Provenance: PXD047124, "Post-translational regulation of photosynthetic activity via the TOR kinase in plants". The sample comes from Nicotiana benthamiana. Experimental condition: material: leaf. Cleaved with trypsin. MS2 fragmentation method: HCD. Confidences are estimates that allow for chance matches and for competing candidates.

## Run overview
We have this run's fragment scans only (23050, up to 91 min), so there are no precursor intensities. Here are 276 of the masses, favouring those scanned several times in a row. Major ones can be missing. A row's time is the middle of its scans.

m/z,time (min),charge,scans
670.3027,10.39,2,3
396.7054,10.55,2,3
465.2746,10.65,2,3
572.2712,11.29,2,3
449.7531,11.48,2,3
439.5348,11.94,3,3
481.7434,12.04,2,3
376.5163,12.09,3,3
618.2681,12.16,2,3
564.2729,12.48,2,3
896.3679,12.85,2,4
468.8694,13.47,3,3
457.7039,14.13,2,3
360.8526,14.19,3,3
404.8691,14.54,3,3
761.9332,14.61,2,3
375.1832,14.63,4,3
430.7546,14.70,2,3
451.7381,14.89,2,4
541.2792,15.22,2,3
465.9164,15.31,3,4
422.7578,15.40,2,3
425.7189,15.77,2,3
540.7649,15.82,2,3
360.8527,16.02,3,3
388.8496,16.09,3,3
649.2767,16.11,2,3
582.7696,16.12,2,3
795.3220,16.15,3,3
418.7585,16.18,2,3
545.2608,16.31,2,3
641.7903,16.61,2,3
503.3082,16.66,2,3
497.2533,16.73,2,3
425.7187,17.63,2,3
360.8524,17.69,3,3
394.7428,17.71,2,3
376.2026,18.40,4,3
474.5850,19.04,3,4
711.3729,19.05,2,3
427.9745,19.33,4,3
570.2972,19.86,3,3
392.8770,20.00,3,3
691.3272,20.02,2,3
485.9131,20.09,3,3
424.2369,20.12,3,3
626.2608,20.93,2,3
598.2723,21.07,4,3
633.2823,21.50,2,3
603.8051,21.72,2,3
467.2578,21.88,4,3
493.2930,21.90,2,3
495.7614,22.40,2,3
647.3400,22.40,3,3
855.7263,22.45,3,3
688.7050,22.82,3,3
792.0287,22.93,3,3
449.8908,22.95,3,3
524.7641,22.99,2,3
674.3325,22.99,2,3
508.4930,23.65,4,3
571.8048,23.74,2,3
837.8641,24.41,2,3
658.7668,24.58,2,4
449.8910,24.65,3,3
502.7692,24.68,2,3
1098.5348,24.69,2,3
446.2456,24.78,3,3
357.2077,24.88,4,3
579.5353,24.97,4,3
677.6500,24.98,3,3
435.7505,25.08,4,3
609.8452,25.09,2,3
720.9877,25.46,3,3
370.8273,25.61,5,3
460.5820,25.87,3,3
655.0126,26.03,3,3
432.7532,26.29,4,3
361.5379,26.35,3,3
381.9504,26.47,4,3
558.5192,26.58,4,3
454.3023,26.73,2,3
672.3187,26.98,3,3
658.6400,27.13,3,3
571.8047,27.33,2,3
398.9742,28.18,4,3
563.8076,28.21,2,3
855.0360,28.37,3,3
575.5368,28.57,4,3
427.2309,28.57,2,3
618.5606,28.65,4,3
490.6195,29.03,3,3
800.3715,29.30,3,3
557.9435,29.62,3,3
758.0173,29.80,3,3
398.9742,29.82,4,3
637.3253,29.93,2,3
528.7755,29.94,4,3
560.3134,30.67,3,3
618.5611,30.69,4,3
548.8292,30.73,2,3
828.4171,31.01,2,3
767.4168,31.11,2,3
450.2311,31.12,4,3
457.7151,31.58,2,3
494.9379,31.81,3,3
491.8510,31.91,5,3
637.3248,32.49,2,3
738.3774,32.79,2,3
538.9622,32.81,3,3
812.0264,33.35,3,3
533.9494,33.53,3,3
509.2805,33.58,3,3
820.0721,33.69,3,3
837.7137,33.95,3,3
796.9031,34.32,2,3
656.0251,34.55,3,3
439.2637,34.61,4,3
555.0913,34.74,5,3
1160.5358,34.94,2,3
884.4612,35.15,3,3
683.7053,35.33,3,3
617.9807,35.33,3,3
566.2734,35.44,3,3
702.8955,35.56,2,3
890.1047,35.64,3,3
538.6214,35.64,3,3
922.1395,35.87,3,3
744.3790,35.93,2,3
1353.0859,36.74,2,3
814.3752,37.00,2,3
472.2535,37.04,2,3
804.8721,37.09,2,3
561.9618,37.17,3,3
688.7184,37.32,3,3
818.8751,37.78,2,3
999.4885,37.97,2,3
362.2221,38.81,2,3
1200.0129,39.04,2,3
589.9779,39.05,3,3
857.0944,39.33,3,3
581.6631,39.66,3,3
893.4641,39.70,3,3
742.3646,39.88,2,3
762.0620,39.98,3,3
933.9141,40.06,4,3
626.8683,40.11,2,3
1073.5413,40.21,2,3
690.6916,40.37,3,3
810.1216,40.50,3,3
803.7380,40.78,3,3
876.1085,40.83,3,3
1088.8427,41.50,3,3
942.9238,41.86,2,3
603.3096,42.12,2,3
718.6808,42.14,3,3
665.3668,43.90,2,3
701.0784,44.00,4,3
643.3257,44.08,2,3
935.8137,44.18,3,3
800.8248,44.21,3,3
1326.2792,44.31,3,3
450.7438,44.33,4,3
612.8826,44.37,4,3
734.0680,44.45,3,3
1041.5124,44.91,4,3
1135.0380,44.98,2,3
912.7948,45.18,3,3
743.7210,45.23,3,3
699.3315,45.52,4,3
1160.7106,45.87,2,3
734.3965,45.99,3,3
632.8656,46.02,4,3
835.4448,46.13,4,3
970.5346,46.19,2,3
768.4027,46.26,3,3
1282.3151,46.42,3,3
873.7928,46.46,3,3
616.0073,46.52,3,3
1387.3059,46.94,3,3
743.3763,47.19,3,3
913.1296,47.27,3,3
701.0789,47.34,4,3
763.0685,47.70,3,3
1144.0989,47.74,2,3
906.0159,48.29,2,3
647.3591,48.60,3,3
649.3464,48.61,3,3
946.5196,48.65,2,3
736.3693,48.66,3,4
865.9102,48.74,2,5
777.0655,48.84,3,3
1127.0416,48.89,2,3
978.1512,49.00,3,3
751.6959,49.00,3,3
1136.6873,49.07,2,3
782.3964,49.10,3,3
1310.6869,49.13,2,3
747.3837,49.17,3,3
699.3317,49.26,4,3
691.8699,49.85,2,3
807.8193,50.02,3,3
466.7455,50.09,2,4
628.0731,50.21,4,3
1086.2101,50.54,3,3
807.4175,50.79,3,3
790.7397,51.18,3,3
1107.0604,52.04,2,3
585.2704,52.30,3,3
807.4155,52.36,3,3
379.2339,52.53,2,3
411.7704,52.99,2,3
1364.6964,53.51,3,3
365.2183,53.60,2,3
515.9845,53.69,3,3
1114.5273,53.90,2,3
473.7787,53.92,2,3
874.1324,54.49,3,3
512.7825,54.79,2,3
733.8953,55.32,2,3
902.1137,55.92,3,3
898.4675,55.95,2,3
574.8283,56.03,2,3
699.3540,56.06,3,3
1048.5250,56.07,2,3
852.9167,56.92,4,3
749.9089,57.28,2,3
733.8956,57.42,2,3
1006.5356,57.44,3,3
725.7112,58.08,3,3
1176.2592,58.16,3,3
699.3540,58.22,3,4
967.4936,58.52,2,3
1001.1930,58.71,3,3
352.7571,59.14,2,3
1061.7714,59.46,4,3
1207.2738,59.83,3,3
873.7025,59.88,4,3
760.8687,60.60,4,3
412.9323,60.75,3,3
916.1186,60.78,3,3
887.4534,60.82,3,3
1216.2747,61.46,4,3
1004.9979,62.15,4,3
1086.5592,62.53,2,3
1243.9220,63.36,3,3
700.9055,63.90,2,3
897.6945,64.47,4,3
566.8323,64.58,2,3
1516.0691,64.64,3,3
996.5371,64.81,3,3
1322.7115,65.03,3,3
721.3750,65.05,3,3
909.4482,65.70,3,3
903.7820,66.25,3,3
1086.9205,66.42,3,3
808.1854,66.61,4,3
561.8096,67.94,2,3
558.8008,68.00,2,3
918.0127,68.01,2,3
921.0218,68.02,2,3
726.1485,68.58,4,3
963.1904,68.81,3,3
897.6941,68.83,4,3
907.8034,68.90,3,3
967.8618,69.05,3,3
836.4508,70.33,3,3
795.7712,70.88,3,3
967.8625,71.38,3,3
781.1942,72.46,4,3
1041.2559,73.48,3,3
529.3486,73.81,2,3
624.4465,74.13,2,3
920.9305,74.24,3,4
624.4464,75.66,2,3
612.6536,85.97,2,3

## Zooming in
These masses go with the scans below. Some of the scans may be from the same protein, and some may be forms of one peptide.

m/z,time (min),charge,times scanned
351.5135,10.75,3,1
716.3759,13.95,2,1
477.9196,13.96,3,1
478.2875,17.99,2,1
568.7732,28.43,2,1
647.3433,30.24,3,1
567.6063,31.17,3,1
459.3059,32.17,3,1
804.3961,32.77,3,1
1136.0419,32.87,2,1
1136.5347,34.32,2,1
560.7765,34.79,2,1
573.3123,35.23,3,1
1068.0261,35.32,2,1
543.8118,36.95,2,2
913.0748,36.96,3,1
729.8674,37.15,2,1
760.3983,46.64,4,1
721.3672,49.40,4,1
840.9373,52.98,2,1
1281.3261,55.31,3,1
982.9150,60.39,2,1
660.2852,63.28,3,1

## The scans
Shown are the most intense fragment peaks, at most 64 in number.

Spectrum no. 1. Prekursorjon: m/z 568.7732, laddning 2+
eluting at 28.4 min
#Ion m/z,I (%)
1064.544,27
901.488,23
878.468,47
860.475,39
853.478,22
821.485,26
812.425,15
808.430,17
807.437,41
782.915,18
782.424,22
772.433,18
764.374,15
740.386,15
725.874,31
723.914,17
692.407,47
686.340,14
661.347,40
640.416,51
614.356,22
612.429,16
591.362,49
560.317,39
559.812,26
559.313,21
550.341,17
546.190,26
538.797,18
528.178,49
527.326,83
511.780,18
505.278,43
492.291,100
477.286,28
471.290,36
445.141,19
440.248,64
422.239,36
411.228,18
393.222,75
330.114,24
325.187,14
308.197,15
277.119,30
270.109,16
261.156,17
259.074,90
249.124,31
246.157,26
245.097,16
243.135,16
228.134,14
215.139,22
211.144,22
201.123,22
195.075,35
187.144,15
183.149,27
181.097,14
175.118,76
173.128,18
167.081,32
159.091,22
Interpretation: [Gln->pyro-Glu]-QM[Oxidation]ADTVVFAR
Conf.: 0.99
From: Thioredoxin-like protein CDSP32, chloroplastic (LOC104220822, A0A1U7VUN9, Nicotiana sylvestris)
Identified fragments: 175.12 y1, 246.16 y2, 393.22 y3, 492.29 y4, 591.36 y5, 692.41 y6, 807.44 y7, 878.47 y8, 259.07 b2, 330.11 b3, 445.14 b4, 546.19 b5, 860.48 y8-18, 195.08 b2-64, 528.18 b5-18

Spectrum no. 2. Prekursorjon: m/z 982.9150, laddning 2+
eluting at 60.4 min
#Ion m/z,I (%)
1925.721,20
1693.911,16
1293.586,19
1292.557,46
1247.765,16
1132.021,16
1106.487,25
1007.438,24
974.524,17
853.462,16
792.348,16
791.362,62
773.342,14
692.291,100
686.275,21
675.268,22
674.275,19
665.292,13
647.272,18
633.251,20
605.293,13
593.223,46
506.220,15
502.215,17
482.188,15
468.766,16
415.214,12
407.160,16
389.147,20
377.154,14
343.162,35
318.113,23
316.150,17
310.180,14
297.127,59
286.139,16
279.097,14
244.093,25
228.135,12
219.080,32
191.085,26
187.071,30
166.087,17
Interpretation: ADYDQVVSEVGEMASSMF
Conf.: 0.99
From: a variant or close relative of H/ACA ribonucleoprotein complex subunit 2 (LOC104244852, A0A1U7Y3F1, Nicotiana sylvestris)
Identified fragments: 166.09 y1, 297.13 y2, 187.07 b2, 593.22 b5, 692.29 b6, 791.36 b7, 1007.44 b9, 1106.49 b10, 1292.56 b12, 674.28 b6-18, 675.27 b6-17, 773.34 b7-18, 191.09 SM-28 internal, 219.08 SM internal, 228.14 QV internal, 244.09 DQ internal, 279.10 DY internal, 286.14 EVG internal, 316.15 VSE internal, 318.11 GEM internal, 343.16 DQV internal, 389.15 GEMA internal, 407.16 YDQ internal

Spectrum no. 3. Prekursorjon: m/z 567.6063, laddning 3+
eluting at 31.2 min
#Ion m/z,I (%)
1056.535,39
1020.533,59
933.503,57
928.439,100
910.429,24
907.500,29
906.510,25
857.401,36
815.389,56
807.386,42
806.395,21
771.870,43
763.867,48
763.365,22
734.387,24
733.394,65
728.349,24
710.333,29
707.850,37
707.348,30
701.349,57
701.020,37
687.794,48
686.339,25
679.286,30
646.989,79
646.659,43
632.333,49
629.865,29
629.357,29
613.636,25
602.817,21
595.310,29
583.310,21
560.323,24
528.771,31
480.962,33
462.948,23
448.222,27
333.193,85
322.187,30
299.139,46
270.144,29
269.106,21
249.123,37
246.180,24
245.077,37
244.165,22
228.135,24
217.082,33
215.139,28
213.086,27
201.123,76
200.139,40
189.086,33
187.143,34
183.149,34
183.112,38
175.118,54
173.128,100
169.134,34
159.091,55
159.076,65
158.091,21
Interpretation: ASEDELKAFDSDFVK
Conf.: 0.99
From: SKP1-like protein (LOC104232002, A0A1U7XAB5, Nicotiana sylvestris)
Identified fragments: 246.18 y2, 595.31 y5, 710.33 y6, 857.40 y7, 928.44 y8, 1056.54 y9, 528.77 y9^2, 707.35 y12^2, 771.87 y13^2, 815.39 y14^2, 159.08 b2, 910.43 y8-18, 707.85 y12^2 13C

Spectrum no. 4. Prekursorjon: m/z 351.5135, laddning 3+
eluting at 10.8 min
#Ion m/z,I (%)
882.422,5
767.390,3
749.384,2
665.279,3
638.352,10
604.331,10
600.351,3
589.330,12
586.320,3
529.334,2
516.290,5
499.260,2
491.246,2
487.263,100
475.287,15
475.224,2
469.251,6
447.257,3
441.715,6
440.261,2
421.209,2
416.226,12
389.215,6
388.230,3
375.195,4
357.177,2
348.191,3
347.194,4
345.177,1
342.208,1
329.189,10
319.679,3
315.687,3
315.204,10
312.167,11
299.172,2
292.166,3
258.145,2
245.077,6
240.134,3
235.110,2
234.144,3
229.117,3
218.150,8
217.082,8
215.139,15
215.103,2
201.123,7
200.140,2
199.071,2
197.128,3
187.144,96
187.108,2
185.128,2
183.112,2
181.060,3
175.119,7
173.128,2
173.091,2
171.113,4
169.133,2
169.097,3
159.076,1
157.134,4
Interpretation: AVDEYKEAK
Conf.: 0.99
From: 5-methyltetrahydropteroyltriglutamate--homocysteine S-methyltransferase (LOC104249971, A0A1U7YNZ6, Nicotiana sylvestris)
Identified fragments: 218.15 y2, 347.19 y3, 475.29 y4, 638.35 y5, 319.68 y5^2, 767.39 y6, 882.42 y7, 441.72 y7^2, 491.25 y8^2, 171.11 b2, 200.14 y2-18, 201.12 y2-17, 749.38 y6-18, 375.20 y6-18^2, 258.15 a3

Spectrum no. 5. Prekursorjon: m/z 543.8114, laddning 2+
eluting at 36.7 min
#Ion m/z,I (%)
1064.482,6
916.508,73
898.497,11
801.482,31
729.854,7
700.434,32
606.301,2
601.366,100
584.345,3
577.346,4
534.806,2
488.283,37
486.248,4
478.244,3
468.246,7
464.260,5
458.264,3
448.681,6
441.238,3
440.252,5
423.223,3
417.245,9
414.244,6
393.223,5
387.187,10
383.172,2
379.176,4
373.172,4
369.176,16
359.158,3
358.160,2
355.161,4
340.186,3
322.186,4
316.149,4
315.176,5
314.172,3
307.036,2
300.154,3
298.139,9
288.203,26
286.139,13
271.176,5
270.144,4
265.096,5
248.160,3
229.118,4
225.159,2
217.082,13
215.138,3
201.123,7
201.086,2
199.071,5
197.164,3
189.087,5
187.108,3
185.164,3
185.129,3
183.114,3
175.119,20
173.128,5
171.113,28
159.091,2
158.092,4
Interpretation: EVSAVLEAIR
Conf.: 0.95
From: Uncharacterized protein LOC104239475 (LOC104239475, A0A1U7XND2, Nicotiana sylvestris)
Identified fragments: 175.12 y1, 288.20 y2, 488.28 y4, 601.37 y5, 700.43 y6, 229.12 b2, 316.15 b3, 387.19 b4, 158.09 y1-17, 271.18 y2-17, 584.35 y5-17, 298.14 b3-18, 369.18 b4-18, 468.25 b5-18, 201.12 a2, 534.81 p-18^2, 171.11 AV internal, 185.13 AI internal, 187.11 VS internal, 201.09 EA internal, 314.17 LEA internal

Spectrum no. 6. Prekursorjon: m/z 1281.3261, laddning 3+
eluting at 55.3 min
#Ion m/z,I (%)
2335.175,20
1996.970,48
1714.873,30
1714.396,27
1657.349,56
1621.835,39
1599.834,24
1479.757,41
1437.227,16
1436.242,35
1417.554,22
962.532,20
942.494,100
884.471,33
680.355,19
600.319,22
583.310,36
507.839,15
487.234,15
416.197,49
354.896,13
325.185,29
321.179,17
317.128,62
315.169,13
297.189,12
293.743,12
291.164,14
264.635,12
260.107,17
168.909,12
Interpretation: GVC[Carbamidomethyl]VIAGNISPIDVITHVPILC[Carbamidomethyl]EEAEIPYVYVSSK
Conf.: 0.90
From: H/ACA ribonucleoprotein complex subunit 2 (LOC104244852, A0A1U7Y3F1, Nicotiana sylvestris)
Identified fragments: 321.18 y3, 583.31 y5, 942.49 y8, 1996.97 y17, 1436.24 y25^2, 1479.76 y26^2, 1621.84 y29^2, 1657.35 y30^2, 317.13 b3, 416.20 b4, 600.32 b6, 884.47 b9, 260.11 VC[Carbamidomethyl] internal

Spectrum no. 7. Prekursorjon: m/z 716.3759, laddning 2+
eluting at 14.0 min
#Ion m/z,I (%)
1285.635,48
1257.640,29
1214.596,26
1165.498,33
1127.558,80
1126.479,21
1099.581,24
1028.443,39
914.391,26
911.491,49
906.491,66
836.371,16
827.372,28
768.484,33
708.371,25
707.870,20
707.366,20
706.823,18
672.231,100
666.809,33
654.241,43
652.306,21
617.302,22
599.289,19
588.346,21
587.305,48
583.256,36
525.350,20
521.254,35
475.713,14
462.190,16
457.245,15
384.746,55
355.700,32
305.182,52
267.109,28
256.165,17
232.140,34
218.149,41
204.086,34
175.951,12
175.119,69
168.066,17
Interpretation: AAIIRAEGESESAK
Conf.: 0.99
From: Prohibitin (LOC104246654, A0A1U7Y9L8, Nicotiana sylvestris)
Identified fragments: 218.15 y2, 305.18 y3, 521.25 y5, 256.17 b3, 525.35 b5, 911.49 b9, 1127.56 b11, 1214.60 b12, 1285.64 b13, 599.29 b12-17^2, 1257.64 a13, 707.37 p-18^2, 707.87 p-18^2 13C, 708.37 p-18^2 13C2

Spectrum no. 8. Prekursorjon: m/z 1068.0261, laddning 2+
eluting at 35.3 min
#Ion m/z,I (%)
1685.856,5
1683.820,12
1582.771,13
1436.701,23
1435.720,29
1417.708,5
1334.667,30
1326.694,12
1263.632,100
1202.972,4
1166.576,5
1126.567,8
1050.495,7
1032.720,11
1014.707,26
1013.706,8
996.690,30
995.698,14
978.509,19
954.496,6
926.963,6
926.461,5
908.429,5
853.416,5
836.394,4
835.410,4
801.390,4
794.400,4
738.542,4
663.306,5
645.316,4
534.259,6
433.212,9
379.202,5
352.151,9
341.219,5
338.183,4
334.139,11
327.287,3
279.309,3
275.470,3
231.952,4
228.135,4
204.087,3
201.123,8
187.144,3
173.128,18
Interpretation: SYTVTFTAPSTPSTTNVFGR isolated at M+1
Conf.: 0.99
From: SBT9 (A0A7M1I5X9, Nicotiana benthamiana)
Identified fragments: 379.20 y3, 794.40 y7, 978.51 y9, 1166.58 y11, 1263.63 y12, 1334.67 y13, 1435.72 y14, 1582.77 y15, 1683.82 y16, 352.15 b3, 1417.71 y14-18, 334.14 b3-18, 433.21 b4-18, 534.26 b5-18, 853.42 b8-18, 173.13 TV-28 internal, 201.12 TV internal

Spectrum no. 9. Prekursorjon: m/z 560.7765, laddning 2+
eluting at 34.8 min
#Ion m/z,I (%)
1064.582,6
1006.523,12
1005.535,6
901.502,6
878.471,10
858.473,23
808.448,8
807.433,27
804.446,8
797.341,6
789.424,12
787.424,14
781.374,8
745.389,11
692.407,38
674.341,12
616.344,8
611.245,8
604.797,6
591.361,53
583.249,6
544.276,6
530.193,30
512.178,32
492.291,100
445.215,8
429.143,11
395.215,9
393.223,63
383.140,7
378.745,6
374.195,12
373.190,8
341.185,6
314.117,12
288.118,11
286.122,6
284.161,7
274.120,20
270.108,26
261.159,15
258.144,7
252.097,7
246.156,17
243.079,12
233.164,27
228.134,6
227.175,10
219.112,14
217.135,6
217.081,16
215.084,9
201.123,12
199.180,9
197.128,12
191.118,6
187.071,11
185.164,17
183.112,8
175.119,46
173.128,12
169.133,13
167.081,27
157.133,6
Against scan 1, this peptide measures about 15.99 Da lighter. Shared peaks include scan 1's y1, y2, y3, y4, y5, y6, y7 and y8. Shifted by that mass: scan 1's b2 to 243.08, b3 to 314.12, b4 to 429.14, b5 to 530.19.
Interpretation: [Gln->pyro-Glu]-QMADTVVFAR
Conf.: 0.99
From: Thioredoxin-like protein CDSP32, chloroplastic (LOC104220822, A0A1U7VUN9, Nicotiana sylvestris)
Identified fragments: 175.12 y1, 246.16 y2, 393.22 y3, 492.29 y4, 591.36 y5, 692.41 y6, 807.43 y7, 878.47 y8, 243.08 b2, 314.12 b3, 429.14 b4, 530.19 b5, 789.42 y7-18, 395.22 y7-18^2, 512.18 b5-18, 611.25 b6-18, 215.08 a2, 286.12 a3, 173.13 TV-28 internal, 183.11 TV-18 internal, 187.07 AD internal, 191.12 FA-28 internal, 201.12 TV internal, 217.08 DT internal, 219.11 FA internal, 270.11 ADT-18 internal, 288.12 ADT internal

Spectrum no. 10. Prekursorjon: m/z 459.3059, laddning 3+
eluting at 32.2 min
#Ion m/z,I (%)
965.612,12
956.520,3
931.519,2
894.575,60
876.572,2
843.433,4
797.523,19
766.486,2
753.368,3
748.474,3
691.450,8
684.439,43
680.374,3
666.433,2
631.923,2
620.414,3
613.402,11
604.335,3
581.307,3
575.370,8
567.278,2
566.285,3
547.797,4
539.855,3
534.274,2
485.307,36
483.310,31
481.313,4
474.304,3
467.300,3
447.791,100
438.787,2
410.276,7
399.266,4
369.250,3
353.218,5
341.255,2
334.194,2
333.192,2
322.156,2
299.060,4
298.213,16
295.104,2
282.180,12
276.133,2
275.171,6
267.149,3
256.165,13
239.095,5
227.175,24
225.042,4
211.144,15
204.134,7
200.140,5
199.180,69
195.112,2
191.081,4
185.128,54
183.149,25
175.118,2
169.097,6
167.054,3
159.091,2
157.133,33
Interpretation: LLALAPIAKPLAGK
Conf.: 0.70
Alternatives: LLAIAPIAKPLAGK, probability 0.30
The I/L forms fit the peaks equally well.
From: H/ACA ribonucleoprotein complex subunit 2 (LOC104244852, A0A1U7Y3F1, Nicotiana sylvestris)
Identified fragments, taking the likeliest candidate: 204.13 y2, 275.17 y3, 485.31 y5, 613.40 y6, 684.44 y7, 797.52 y8, 399.27 y8^2, 894.58 y9, 447.79 y9^2, 965.61 y10, 483.31 y10^2, 539.86 y11^2, 575.37 y12^2, 227.18 b2, 298.21 b3, 199.18 a2, 157.13 LA-28 internal, 169.10 AP internal, 183.15 PI-28 internal, 185.13 LA internal, 200.14 AK internal, 211.14 PI internal, 256.17 ALA internal, 282.18 LAP internal, 353.22 ALAP internal, 369.25 LALA internal, 410.28 PIAK internal, 620.41 PIAKPL internal
Probably co-isolated: FFQLYVYKDR (3+, m/z 460.24): 175.12 y1, 581.31 y4, 680.37 y5, 843.43 y6, 956.52 y7

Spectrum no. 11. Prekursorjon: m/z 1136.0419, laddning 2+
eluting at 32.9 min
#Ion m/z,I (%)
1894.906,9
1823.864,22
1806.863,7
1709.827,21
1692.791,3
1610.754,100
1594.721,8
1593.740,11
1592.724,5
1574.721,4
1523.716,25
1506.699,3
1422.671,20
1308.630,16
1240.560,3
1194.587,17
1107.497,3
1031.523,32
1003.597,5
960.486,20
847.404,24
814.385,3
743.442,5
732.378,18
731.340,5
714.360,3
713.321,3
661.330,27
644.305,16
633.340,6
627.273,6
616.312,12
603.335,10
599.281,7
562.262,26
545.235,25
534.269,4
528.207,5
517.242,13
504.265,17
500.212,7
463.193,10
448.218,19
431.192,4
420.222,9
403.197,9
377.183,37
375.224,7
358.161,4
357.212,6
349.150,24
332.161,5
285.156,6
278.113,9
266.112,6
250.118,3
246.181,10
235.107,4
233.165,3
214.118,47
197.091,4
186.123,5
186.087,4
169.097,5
Interpretation: VNYANVSTNNYALDEVEEVK
Conf.: 0.99
From: Photosystem I reaction center subunit IV B, chloroplastic (PSAEB, Q41229, Nicotiana sylvestris)
Identified fragments: 246.18 y2, 375.22 y3, 504.27 y4, 603.34 y5, 732.38 y6, 847.40 y7, 960.49 y8, 1031.52 y9, 1194.59 y10, 1308.63 y11, 1422.67 y12, 1523.72 y13, 1610.75 y14, 1709.83 y15, 1823.86 y16, 1894.91 y17, 214.12 b2, 377.18 b3, 448.22 b4, 562.26 b5, 661.33 b6, 1240.56 b11, 357.21 y3-18, 714.36 y6-18, 1506.70 y13-17, 1593.74 y14-17, 1692.79 y15-17, 197.09 b2-17, 431.19 b4-17, 545.24 b5-17, 644.31 b6-17, 731.34 b7-17, 186.12 a2, 420.22 a4, 534.27 a5, 186.09 AN internal, 235.11 YA internal, 250.12 NY-28 internal, 278.11 NY internal, 285.16 ANV internal, 349.15 NYA internal, 358.16 LDE internal, 463.19 NYAN internal

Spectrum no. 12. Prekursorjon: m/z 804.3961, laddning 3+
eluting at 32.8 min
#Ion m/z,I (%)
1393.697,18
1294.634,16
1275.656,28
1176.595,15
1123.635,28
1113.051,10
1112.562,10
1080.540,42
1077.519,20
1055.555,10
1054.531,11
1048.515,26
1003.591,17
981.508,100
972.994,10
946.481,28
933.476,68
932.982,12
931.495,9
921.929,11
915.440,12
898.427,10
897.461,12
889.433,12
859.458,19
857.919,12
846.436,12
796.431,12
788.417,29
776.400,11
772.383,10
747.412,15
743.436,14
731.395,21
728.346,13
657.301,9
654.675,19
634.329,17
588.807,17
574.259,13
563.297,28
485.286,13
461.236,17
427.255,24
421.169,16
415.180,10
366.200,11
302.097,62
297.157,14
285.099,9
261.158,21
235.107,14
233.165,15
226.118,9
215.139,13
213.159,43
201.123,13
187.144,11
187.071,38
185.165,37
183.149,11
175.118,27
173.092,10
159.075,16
Interpretation: GEDFPAQNYIVKDGELAPQYR isolated at M+1
Conf.: 0.99
From: Formate dehydrogenase, mitochondrial (LOC104237658, A0A1U7XGZ3, Nicotiana sylvestris)
Identified fragments: 175.12 y1, 563.30 y4, 634.33 y5, 747.41 y6, 933.48 y8, 1048.52 y9, 1176.60 y10, 588.81 y10^2, 1275.66 y11, 776.40 y13^2, 897.46 y15^2, 932.98 y16^2, 981.51 y17^2, 1112.56 y19^2, 187.07 b2, 302.10 b3, 972.99 y17-17^2, 915.44 b17-18^2, 159.08 a2, 185.17 IV-28 internal, 213.16 IV internal, 226.12 PQ internal, 297.16 PAQ internal, 415.18 DGEL internal, 574.26 PAQNY internal

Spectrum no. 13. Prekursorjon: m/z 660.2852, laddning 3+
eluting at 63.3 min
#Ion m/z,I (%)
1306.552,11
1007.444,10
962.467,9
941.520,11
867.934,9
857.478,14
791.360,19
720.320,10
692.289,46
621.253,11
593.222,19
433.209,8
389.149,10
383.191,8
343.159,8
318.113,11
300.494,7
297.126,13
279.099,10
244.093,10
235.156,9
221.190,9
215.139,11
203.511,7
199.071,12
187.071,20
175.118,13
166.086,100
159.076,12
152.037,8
Interpretation: ADYDQVVSEIGEMASSMF
Conf.: 0.90
From: H/ACA ribonucleoprotein complex subunit 2 (LOC104244852, A0A1U7Y3F1, Nicotiana sylvestris)
Identified fragments: 166.09 y1, 297.13 y2, 187.07 b2, 593.22 b5, 692.29 b6, 791.36 b7, 1007.44 b9, 159.08 a2, 244.09 DQ internal, 279.10 DY internal, 318.11 GEM internal, 343.16 DQV internal, 389.15 GEMA internal

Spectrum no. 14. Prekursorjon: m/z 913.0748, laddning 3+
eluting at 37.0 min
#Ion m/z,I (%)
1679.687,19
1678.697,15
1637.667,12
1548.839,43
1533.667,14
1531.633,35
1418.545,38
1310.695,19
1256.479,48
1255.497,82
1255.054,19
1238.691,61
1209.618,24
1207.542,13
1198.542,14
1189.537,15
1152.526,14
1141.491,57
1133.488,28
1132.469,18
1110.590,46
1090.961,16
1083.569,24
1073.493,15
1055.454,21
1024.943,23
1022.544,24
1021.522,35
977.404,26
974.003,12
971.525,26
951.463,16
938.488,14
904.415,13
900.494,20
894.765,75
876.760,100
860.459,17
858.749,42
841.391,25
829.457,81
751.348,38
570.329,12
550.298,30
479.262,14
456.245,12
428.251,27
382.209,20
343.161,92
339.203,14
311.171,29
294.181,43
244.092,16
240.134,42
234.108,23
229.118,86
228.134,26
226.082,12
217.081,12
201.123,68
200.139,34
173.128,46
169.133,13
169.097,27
Interpretation: VENITAEDLDADLEKYHAEAM[Oxidation]Q[Deamidated]TN
Conf.: 0.70
From: ALY protein (aly, Q68VB6, Nicotiana benthamiana), if the peptide is right
Identified fragments: 234.11 y2, 1055.45 y18^2, 1090.96 y19^2, 1141.49 y20^2, 1255.05 y22^2, 229.12 b2, 343.16 b3, 456.25 b4, 217.08 y2-17, 201.12 a2, 428.25 a4

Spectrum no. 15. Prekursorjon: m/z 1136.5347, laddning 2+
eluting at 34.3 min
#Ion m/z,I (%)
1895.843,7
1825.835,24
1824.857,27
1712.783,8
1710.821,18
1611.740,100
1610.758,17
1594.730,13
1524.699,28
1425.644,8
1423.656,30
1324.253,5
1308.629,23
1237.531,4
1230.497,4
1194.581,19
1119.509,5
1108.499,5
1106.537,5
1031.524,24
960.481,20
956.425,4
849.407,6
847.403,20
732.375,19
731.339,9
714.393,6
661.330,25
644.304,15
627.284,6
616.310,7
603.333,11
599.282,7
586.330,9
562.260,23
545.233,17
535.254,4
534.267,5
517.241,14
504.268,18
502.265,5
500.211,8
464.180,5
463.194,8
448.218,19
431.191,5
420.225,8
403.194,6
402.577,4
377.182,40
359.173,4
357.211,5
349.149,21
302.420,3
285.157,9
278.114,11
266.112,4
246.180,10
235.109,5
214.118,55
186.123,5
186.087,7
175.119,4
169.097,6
Relative to scan 11, this peptide measures about 0.99 Da heavier. Shared peaks include scan 11's y4, y5, y6, y7, y8, y9, y10 and y11. Moved by the same mass: that scan's y12 to 1423.66, y13 to 1524.70, y14 to 1611.74, y16 to 1824.86.
Interpretation: VNYANVSTN[Deamidated]NYALDEVEEVK
Conf.: 0.95
From: Photosystem I reaction center subunit IV B, chloroplastic (PSAEB, Q41229, Nicotiana sylvestris)
Identified fragments: 246.18 y2, 504.27 y4, 603.33 y5, 732.38 y6, 847.40 y7, 960.48 y8, 1031.52 y9, 1194.58 y10, 1308.63 y11, 1423.66 y12, 1524.70 y13, 1611.74 y14, 1824.86 y16, 214.12 b2, 377.18 b3, 448.22 b4, 562.26 b5, 661.33 b6, 849.41 b8, 357.21 y3-18, 359.17 b3-18, 431.19 b4-17, 545.23 b5-17, 644.30 b6-17, 731.34 b7-17, 186.12 a2, 420.23 a4, 534.27 a5, 186.09 AN internal, 235.11 YA internal, 278.11 NY internal, 285.16 ANV internal, 349.15 NYA internal, 463.19 NYAN internal, 464.18 N[Deamidated]NYA internal

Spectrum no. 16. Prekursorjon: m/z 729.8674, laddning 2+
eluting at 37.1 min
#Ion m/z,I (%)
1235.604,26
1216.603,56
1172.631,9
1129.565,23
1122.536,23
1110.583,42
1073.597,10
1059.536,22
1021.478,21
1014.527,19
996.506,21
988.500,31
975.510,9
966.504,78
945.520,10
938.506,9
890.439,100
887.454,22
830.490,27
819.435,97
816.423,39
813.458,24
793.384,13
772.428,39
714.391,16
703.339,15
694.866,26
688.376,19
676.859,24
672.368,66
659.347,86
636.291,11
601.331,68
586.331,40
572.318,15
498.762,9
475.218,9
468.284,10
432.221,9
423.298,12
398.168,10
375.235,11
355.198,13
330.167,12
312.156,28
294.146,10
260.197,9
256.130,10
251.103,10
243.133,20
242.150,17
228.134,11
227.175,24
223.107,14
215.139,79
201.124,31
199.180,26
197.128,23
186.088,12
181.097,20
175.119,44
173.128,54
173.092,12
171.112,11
Interpretation: EISYFFAPEVTR
Conf.: 0.99
From: Histone H3-like centromeric protein CENH3 (NsCENH3, B7XEI8, Nicotiana sylvestris)
Identified fragments: 175.12 y1, 375.24 y3, 601.33 y5, 672.37 y6, 819.44 y7, 966.50 y8, 1129.57 y9, 1216.60 y10, 243.13 b2, 330.17 b3, 312.16 b3-18, 475.22 b4-18, 215.14 a2, 398.17 SYF internal
Probably co-isolated: IPSAVGYQPTLATDLGGLQER (3+, m/z 729.39): 432.22 y3, 468.28 b5, 659.35 y6, 772.43 y7, 816.42 b8, 887.45 y8, 988.50 y9, 1014.53 b10, 1059.54 y10, 1172.63 y11

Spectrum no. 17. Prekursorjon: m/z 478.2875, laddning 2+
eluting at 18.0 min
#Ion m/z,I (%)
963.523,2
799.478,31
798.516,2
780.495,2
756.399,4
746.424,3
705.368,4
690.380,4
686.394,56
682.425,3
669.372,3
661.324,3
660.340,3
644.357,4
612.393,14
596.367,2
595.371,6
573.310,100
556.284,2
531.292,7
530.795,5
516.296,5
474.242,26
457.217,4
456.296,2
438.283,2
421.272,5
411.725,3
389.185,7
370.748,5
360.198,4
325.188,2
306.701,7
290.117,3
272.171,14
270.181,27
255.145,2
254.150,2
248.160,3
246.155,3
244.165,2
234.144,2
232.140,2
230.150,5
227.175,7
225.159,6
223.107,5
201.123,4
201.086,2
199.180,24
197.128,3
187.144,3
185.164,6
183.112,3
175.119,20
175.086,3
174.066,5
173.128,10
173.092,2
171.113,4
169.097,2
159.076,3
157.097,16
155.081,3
Interpretation: GVLIVNNAR
Conf.: 0.99
From: Formate dehydrogenase, mitochondrial (LOC104237658, A0A1U7XGZ3, Nicotiana sylvestris)
Identified fragments: 175.12 y1, 246.16 y2, 360.20 y3, 474.24 y4, 573.31 y5, 686.39 y6, 799.48 y7, 157.10 b2, 270.18 b3, 457.22 y4-17, 556.28 y5-17, 669.37 y6-17, 199.18 LI-28 internal, 227.18 LI internal

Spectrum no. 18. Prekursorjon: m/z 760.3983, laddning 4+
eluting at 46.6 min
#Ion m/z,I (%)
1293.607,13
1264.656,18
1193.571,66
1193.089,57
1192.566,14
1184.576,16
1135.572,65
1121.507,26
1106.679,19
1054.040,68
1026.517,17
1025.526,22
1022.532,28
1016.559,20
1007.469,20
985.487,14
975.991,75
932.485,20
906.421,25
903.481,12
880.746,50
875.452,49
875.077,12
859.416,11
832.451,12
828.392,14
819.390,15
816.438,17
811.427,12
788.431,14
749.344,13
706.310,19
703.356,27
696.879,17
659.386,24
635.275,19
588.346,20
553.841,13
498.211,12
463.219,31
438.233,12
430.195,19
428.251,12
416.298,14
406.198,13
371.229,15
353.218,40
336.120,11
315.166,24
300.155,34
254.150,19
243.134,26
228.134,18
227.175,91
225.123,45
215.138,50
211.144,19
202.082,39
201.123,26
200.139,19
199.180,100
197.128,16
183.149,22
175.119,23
Interpretation: LLISNLDYGVSNEDIKELFSEAGDIKR
Conf.: 0.99
From: ALY protein (aly, Q68VB6, Nicotiana benthamiana)
Identified fragments: 175.12 y1, 416.30 y3, 588.35 y5, 659.39 y6, 788.43 y7, 875.45 y8, 438.23 y8^2, 1022.53 y9, 1264.66 y11, 696.88 y12^2, 932.49 y16^2, 975.99 y17^2, 1025.53 y18^2, 1054.04 y19^2, 1135.57 y20^2, 1193.09 y21^2, 227.18 b2, 200.14 y3-17^2, 1184.58 y21-17^2, 199.18 a2, 201.12 IS internal, 202.08 SN internal, 228.13 NL internal, 315.17 ISN internal, 336.12 DYG internal, 353.22 IKE-18 internal, 371.23 IKE internal, 428.25 LISN internal, 430.20 SNLD internal
Probably co-isolated: ELGVPIVM[Oxidation]HDYLTGGFTANTSLAHYC[Carbamidomethyl]R (4+, m/z 760.37): 243.13 b2, 300.16 b3, 498.21 y3, 635.28 y4, 706.31 y5, 819.39 y6, 906.42 y7, 1007.47 y8, 1293.61 y11

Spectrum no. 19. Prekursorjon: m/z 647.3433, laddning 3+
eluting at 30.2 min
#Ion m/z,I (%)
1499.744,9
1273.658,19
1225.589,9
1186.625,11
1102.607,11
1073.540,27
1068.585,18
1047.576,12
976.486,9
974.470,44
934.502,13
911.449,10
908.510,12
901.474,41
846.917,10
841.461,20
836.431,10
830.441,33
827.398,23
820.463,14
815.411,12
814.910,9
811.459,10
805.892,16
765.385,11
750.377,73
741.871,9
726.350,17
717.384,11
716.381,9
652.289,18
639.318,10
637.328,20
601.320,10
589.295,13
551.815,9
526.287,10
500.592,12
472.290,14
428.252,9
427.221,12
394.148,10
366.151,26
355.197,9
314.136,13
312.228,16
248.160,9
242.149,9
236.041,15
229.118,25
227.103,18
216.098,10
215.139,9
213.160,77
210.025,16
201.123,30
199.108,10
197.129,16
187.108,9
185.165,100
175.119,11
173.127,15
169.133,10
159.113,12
Interpretation: VLVEPESLVFTHANEQK
Conf.: 0.99
From: SBT9 (A0A7M1I5X9, Nicotiana benthamiana)
Identified fragments: 589.30 y5, 726.35 y6, 827.40 y7, 974.47 y8, 1073.54 y9, 1186.63 y10, 1273.66 y11, 637.33 y11^2, 1499.74 y13, 750.38 y13^2, 814.91 y14^2, 213.16 b2, 312.23 b3, 741.87 y13-17^2, 805.89 y14-18^2, 185.17 a2, 173.13 SL-28 internal, 199.11 EP-28 internal, 201.12 SL internal, 227.10 EP internal, 229.12 VE internal, 314.14 PES internal, 427.22 PESL internal, 526.29 PESLV internal, 815.41 y14^2 13C

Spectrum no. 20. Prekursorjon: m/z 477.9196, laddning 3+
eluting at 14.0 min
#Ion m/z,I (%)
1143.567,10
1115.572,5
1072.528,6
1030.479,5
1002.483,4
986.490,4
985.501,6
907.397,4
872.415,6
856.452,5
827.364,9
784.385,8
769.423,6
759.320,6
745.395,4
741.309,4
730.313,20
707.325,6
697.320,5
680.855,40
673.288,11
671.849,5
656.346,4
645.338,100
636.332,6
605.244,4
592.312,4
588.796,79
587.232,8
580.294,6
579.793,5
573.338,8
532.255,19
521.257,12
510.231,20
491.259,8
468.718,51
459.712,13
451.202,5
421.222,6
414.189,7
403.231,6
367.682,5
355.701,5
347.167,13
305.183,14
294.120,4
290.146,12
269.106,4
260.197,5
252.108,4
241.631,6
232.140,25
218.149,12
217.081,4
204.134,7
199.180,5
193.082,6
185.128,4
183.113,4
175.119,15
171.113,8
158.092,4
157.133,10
Same neutral mass as scan 7, at another charge and at about the same time. Recurring here: scan 7's y2, y3 and y5.
Interpretation: AAIIRAEGESESAK
Conf.: 0.99
From: Prohibitin (LOC104246654, A0A1U7Y9L8, Nicotiana sylvestris)
Identified fragments: 218.15 y2, 305.18 y3, 521.26 y5, 707.33 y7, 907.40 y9, 532.26 y10^2, 588.80 y11^2, 645.34 y12^2, 680.86 y13^2, 579.79 y11-18^2, 636.33 y12-18^2, 671.85 y13-18^2, 491.26 b10-17^2, 157.13 AI-28 internal, 185.13 AI internal, 217.08 ES internal, 580.29 y11-18^2 13C

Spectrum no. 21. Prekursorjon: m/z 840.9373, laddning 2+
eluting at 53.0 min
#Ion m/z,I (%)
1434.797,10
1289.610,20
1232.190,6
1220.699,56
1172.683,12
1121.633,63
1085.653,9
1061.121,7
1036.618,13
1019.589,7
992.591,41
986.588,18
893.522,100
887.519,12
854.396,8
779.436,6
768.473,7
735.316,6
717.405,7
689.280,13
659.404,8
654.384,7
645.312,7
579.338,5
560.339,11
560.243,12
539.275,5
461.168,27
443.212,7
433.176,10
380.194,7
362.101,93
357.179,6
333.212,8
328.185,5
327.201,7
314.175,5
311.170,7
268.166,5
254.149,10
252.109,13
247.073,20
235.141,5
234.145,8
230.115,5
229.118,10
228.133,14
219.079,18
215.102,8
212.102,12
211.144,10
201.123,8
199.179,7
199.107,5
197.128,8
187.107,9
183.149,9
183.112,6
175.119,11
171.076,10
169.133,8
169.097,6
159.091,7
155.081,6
Interpretation: DMDVVEVPTFLFIR
Conf.: 0.99
From: Thioredoxin-like protein CDSP32, chloroplastic (LOC104220822, A0A1U7VUN9, Nicotiana sylvestris)
Identified fragments: 175.12 y1, 893.52 y7, 992.59 y8, 1121.63 y9, 1220.70 y10, 1434.80 y12, 247.07 b2, 362.10 b3, 461.17 b4, 560.24 b5, 689.28 b6, 779.44 y6-17, 219.08 a2, 433.18 a4, 169.13 VP-28 internal, 187.11 DV-28 internal, 197.13 VP internal, 199.11 PT internal, 201.12 VE-28 internal, 215.10 DV internal, 229.12 VE internal, 328.19 VVE internal, 443.21 DVVE internal

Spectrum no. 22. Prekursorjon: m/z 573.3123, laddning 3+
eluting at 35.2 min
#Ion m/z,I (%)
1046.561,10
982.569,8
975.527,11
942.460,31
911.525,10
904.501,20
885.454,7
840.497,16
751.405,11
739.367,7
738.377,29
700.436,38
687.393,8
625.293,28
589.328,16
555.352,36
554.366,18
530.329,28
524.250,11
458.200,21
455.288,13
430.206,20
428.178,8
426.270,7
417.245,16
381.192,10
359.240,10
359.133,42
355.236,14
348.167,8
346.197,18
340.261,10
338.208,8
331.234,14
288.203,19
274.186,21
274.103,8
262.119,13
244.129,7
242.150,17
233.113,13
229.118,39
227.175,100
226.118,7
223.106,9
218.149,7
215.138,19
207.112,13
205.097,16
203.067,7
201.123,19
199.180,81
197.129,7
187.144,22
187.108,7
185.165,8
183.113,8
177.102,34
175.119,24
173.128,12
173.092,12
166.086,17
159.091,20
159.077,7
Interpretation: LISDATAAAGM[Oxidation]GLIELR
Conf.: 0.99
From: Prohibitin (LOC104246654, A0A1U7Y9L8, Nicotiana sylvestris)
Identified fragments: 175.12 y1, 288.20 y2, 417.25 y3, 530.33 y4, 700.44 y6, 975.53 y9, 1046.56 y10, 227.18 b2, 840.50 y8-64, 911.53 y9-64, 982.57 y10-64, 199.18 a2, 226.12 ATA-18 internal, 244.13 ATA internal, 274.10 SDA internal

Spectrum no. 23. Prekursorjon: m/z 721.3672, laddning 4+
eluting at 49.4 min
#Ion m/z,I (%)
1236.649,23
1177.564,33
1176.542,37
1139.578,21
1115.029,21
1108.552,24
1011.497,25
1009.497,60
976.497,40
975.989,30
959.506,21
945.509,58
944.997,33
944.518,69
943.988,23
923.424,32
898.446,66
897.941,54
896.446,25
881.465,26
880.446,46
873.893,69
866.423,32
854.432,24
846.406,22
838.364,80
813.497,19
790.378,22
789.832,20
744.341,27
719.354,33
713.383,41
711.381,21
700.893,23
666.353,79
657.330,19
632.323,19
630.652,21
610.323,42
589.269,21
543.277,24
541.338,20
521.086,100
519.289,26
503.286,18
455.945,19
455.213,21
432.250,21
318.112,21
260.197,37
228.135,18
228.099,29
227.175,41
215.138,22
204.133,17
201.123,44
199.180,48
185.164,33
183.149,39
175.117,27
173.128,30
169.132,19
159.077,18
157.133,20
Compared with scan 18, this peptide measures about 156.12 Da lighter. Shared peaks include that scan's b2. Moved by the same mass, divided by the ion's charge: scan 18's y9 to 866.42 (y8 here), y11 to 1108.55 (y10 here), y16^2 to 854.43 (y15^2 here), y17^2 to 897.94 (y16^2 here), y19^2 to 975.99 (y18^2 here).
Interpretation: LLISNLDYGVSNEDIKELFSEAGDIK
Conf.: 0.90
From: ALY protein (aly, Q68VB6, Nicotiana benthamiana)
Identified fragments: 260.20 y2, 432.25 y4, 503.29 y5, 632.32 y6, 719.35 y7, 866.42 y8, 1108.55 y10, 1236.65 y11, 854.43 y15^2, 897.94 y16^2, 975.99 y18^2, 1115.03 y20^2, 227.18 b2, 541.34 b5, 610.32 y11-17^2, 666.35 y12-18^2, 943.99 b17-17^2, 199.18 a2, 898.45 y16^2 13C, 976.50 y18^2 13C

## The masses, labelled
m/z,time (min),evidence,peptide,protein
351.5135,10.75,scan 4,AVDEYKEAK,5-methyltetrahydropteroyltriglutamate--homocysteine S-methyltransferase (A0A1U7YNZ6)
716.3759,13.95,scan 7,AAIIRAEGESESAK,Prohibitin (A0A1U7Y9L8)
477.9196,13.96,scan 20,AAIIRAEGESESAK,Prohibitin (A0A1U7Y9L8)
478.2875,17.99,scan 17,GVLIVNNAR,"Formate dehydrogenase, mitochondrial (A0A1U7XGZ3)"
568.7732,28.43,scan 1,[Gln->pyro-Glu]-QM[Oxidation]ADTVVFAR,"Thioredoxin-like protein CDSP32, chloroplastic (A0A1U7VUN9)"
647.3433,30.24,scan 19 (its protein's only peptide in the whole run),VLVEPESLVFTHANEQK,SBT9 (A0A7M1I5X9) (rests on one peptide)
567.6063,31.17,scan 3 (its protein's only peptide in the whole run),ASEDELKAFDSDFVK,SKP1-like protein (A0A1U7XAB5) (rests on one peptide)
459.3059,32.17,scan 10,LLALAPIAKPLAGK (I or L uncertain),H/ACA ribonucleoprotein complex subunit 2 (A0A1U7Y3F1)
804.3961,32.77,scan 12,GEDFPAQNYIVKDGELAPQYR isolated at M+1,"Formate dehydrogenase, mitochondrial (A0A1U7XGZ3)"
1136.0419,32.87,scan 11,VNYANVSTNNYALDEVEEVK,PSAEB
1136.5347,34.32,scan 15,VNYANVSTN[Deamidated]NYALDEVEEVK,PSAEB
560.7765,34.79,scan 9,[Gln->pyro-Glu]-QMADTVVFAR,"Thioredoxin-like protein CDSP32, chloroplastic (A0A1U7VUN9)"
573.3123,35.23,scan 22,LISDATAAAGM[Oxidation]GLIELR,Prohibitin (A0A1U7Y9L8)
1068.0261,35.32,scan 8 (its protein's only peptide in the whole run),SYTVTFTAPSTPSTTNVFGR isolated at M+1,SBT9 (A0A7M1I5X9) (rests on one peptide)
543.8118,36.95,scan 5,EVSAVLEAIR,Uncharacterized protein LOC104239475 (A0A1U7XND2)
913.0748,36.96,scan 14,VENITAEDLDADLEKYHAEAM[Oxidation]Q[Deamidated]TN (uncertain),"aly, if the peptide is right"
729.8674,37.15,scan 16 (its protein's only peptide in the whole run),EISYFFAPEVTR,NsCENH3 (rests on one peptide)
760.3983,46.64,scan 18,LLISNLDYGVSNEDIKELFSEAGDIKR,aly
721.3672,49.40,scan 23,LLISNLDYGVSNEDIKELFSEAGDIK,aly
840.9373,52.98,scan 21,DMDVVEVPTFLFIR,"Thioredoxin-like protein CDSP32, chloroplastic (A0A1U7VUN9)"
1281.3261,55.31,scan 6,GVC[Carbamidomethyl]VIAGNISPIDVITHVPILC[Carbamidomethyl]EEAEIPYVYVSSK,H/ACA ribonucleoprotein complex subunit 2 (A0A1U7Y3F1)
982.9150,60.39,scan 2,ADYDQVVSEVGEMASSMF,a variant or close relative of H/ACA ribonucleoprotein complex subunit 2 (A0A1U7Y3F1)
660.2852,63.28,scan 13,ADYDQVVSEIGEMASSMF,H/ACA ribonucleoprotein complex subunit 2 (A0A1U7Y3F1)

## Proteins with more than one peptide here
- Scans 1, 9 and 21: 2 peptides of Thioredoxin-like protein CDSP32, chloroplastic (LOC104220822, A0A1U7VUN9, Nicotiana sylvestris). These scans cover residues 228-237 and 252-265 of its 295 residues.
- Scans 2, 6, 10 and 13: 4 peptides of H/ACA ribonucleoprotein complex subunit 2 (LOC104244852, A0A1U7Y3F1, Nicotiana sylvestris) or of its close relatives.
- Scans 7, 20 and 22: 2 peptides of Prohibitin (LOC104246654, A0A1U7Y9L8, Nicotiana sylvestris). These scans cover residues 214-244 of its 279 residues.
- Scans 8 and 19: 2 peptides of SBT9 (A0A7M1I5X9, Nicotiana benthamiana). These scans cover residues 713-749 of its 768 residues.
- Scans 12 and 17: 2 peptides of Formate dehydrogenase, mitochondrial (LOC104237658, A0A1U7XGZ3, Nicotiana sylvestris). These scans cover residues 283-291 and 365-385 of its 385 residues.
- Scans 18 and 23: 2 peptides of ALY protein (aly, Q68VB6, Nicotiana benthamiana). These scans cover residues 98-124 of its 249 residues. Scan 14 may belong here too.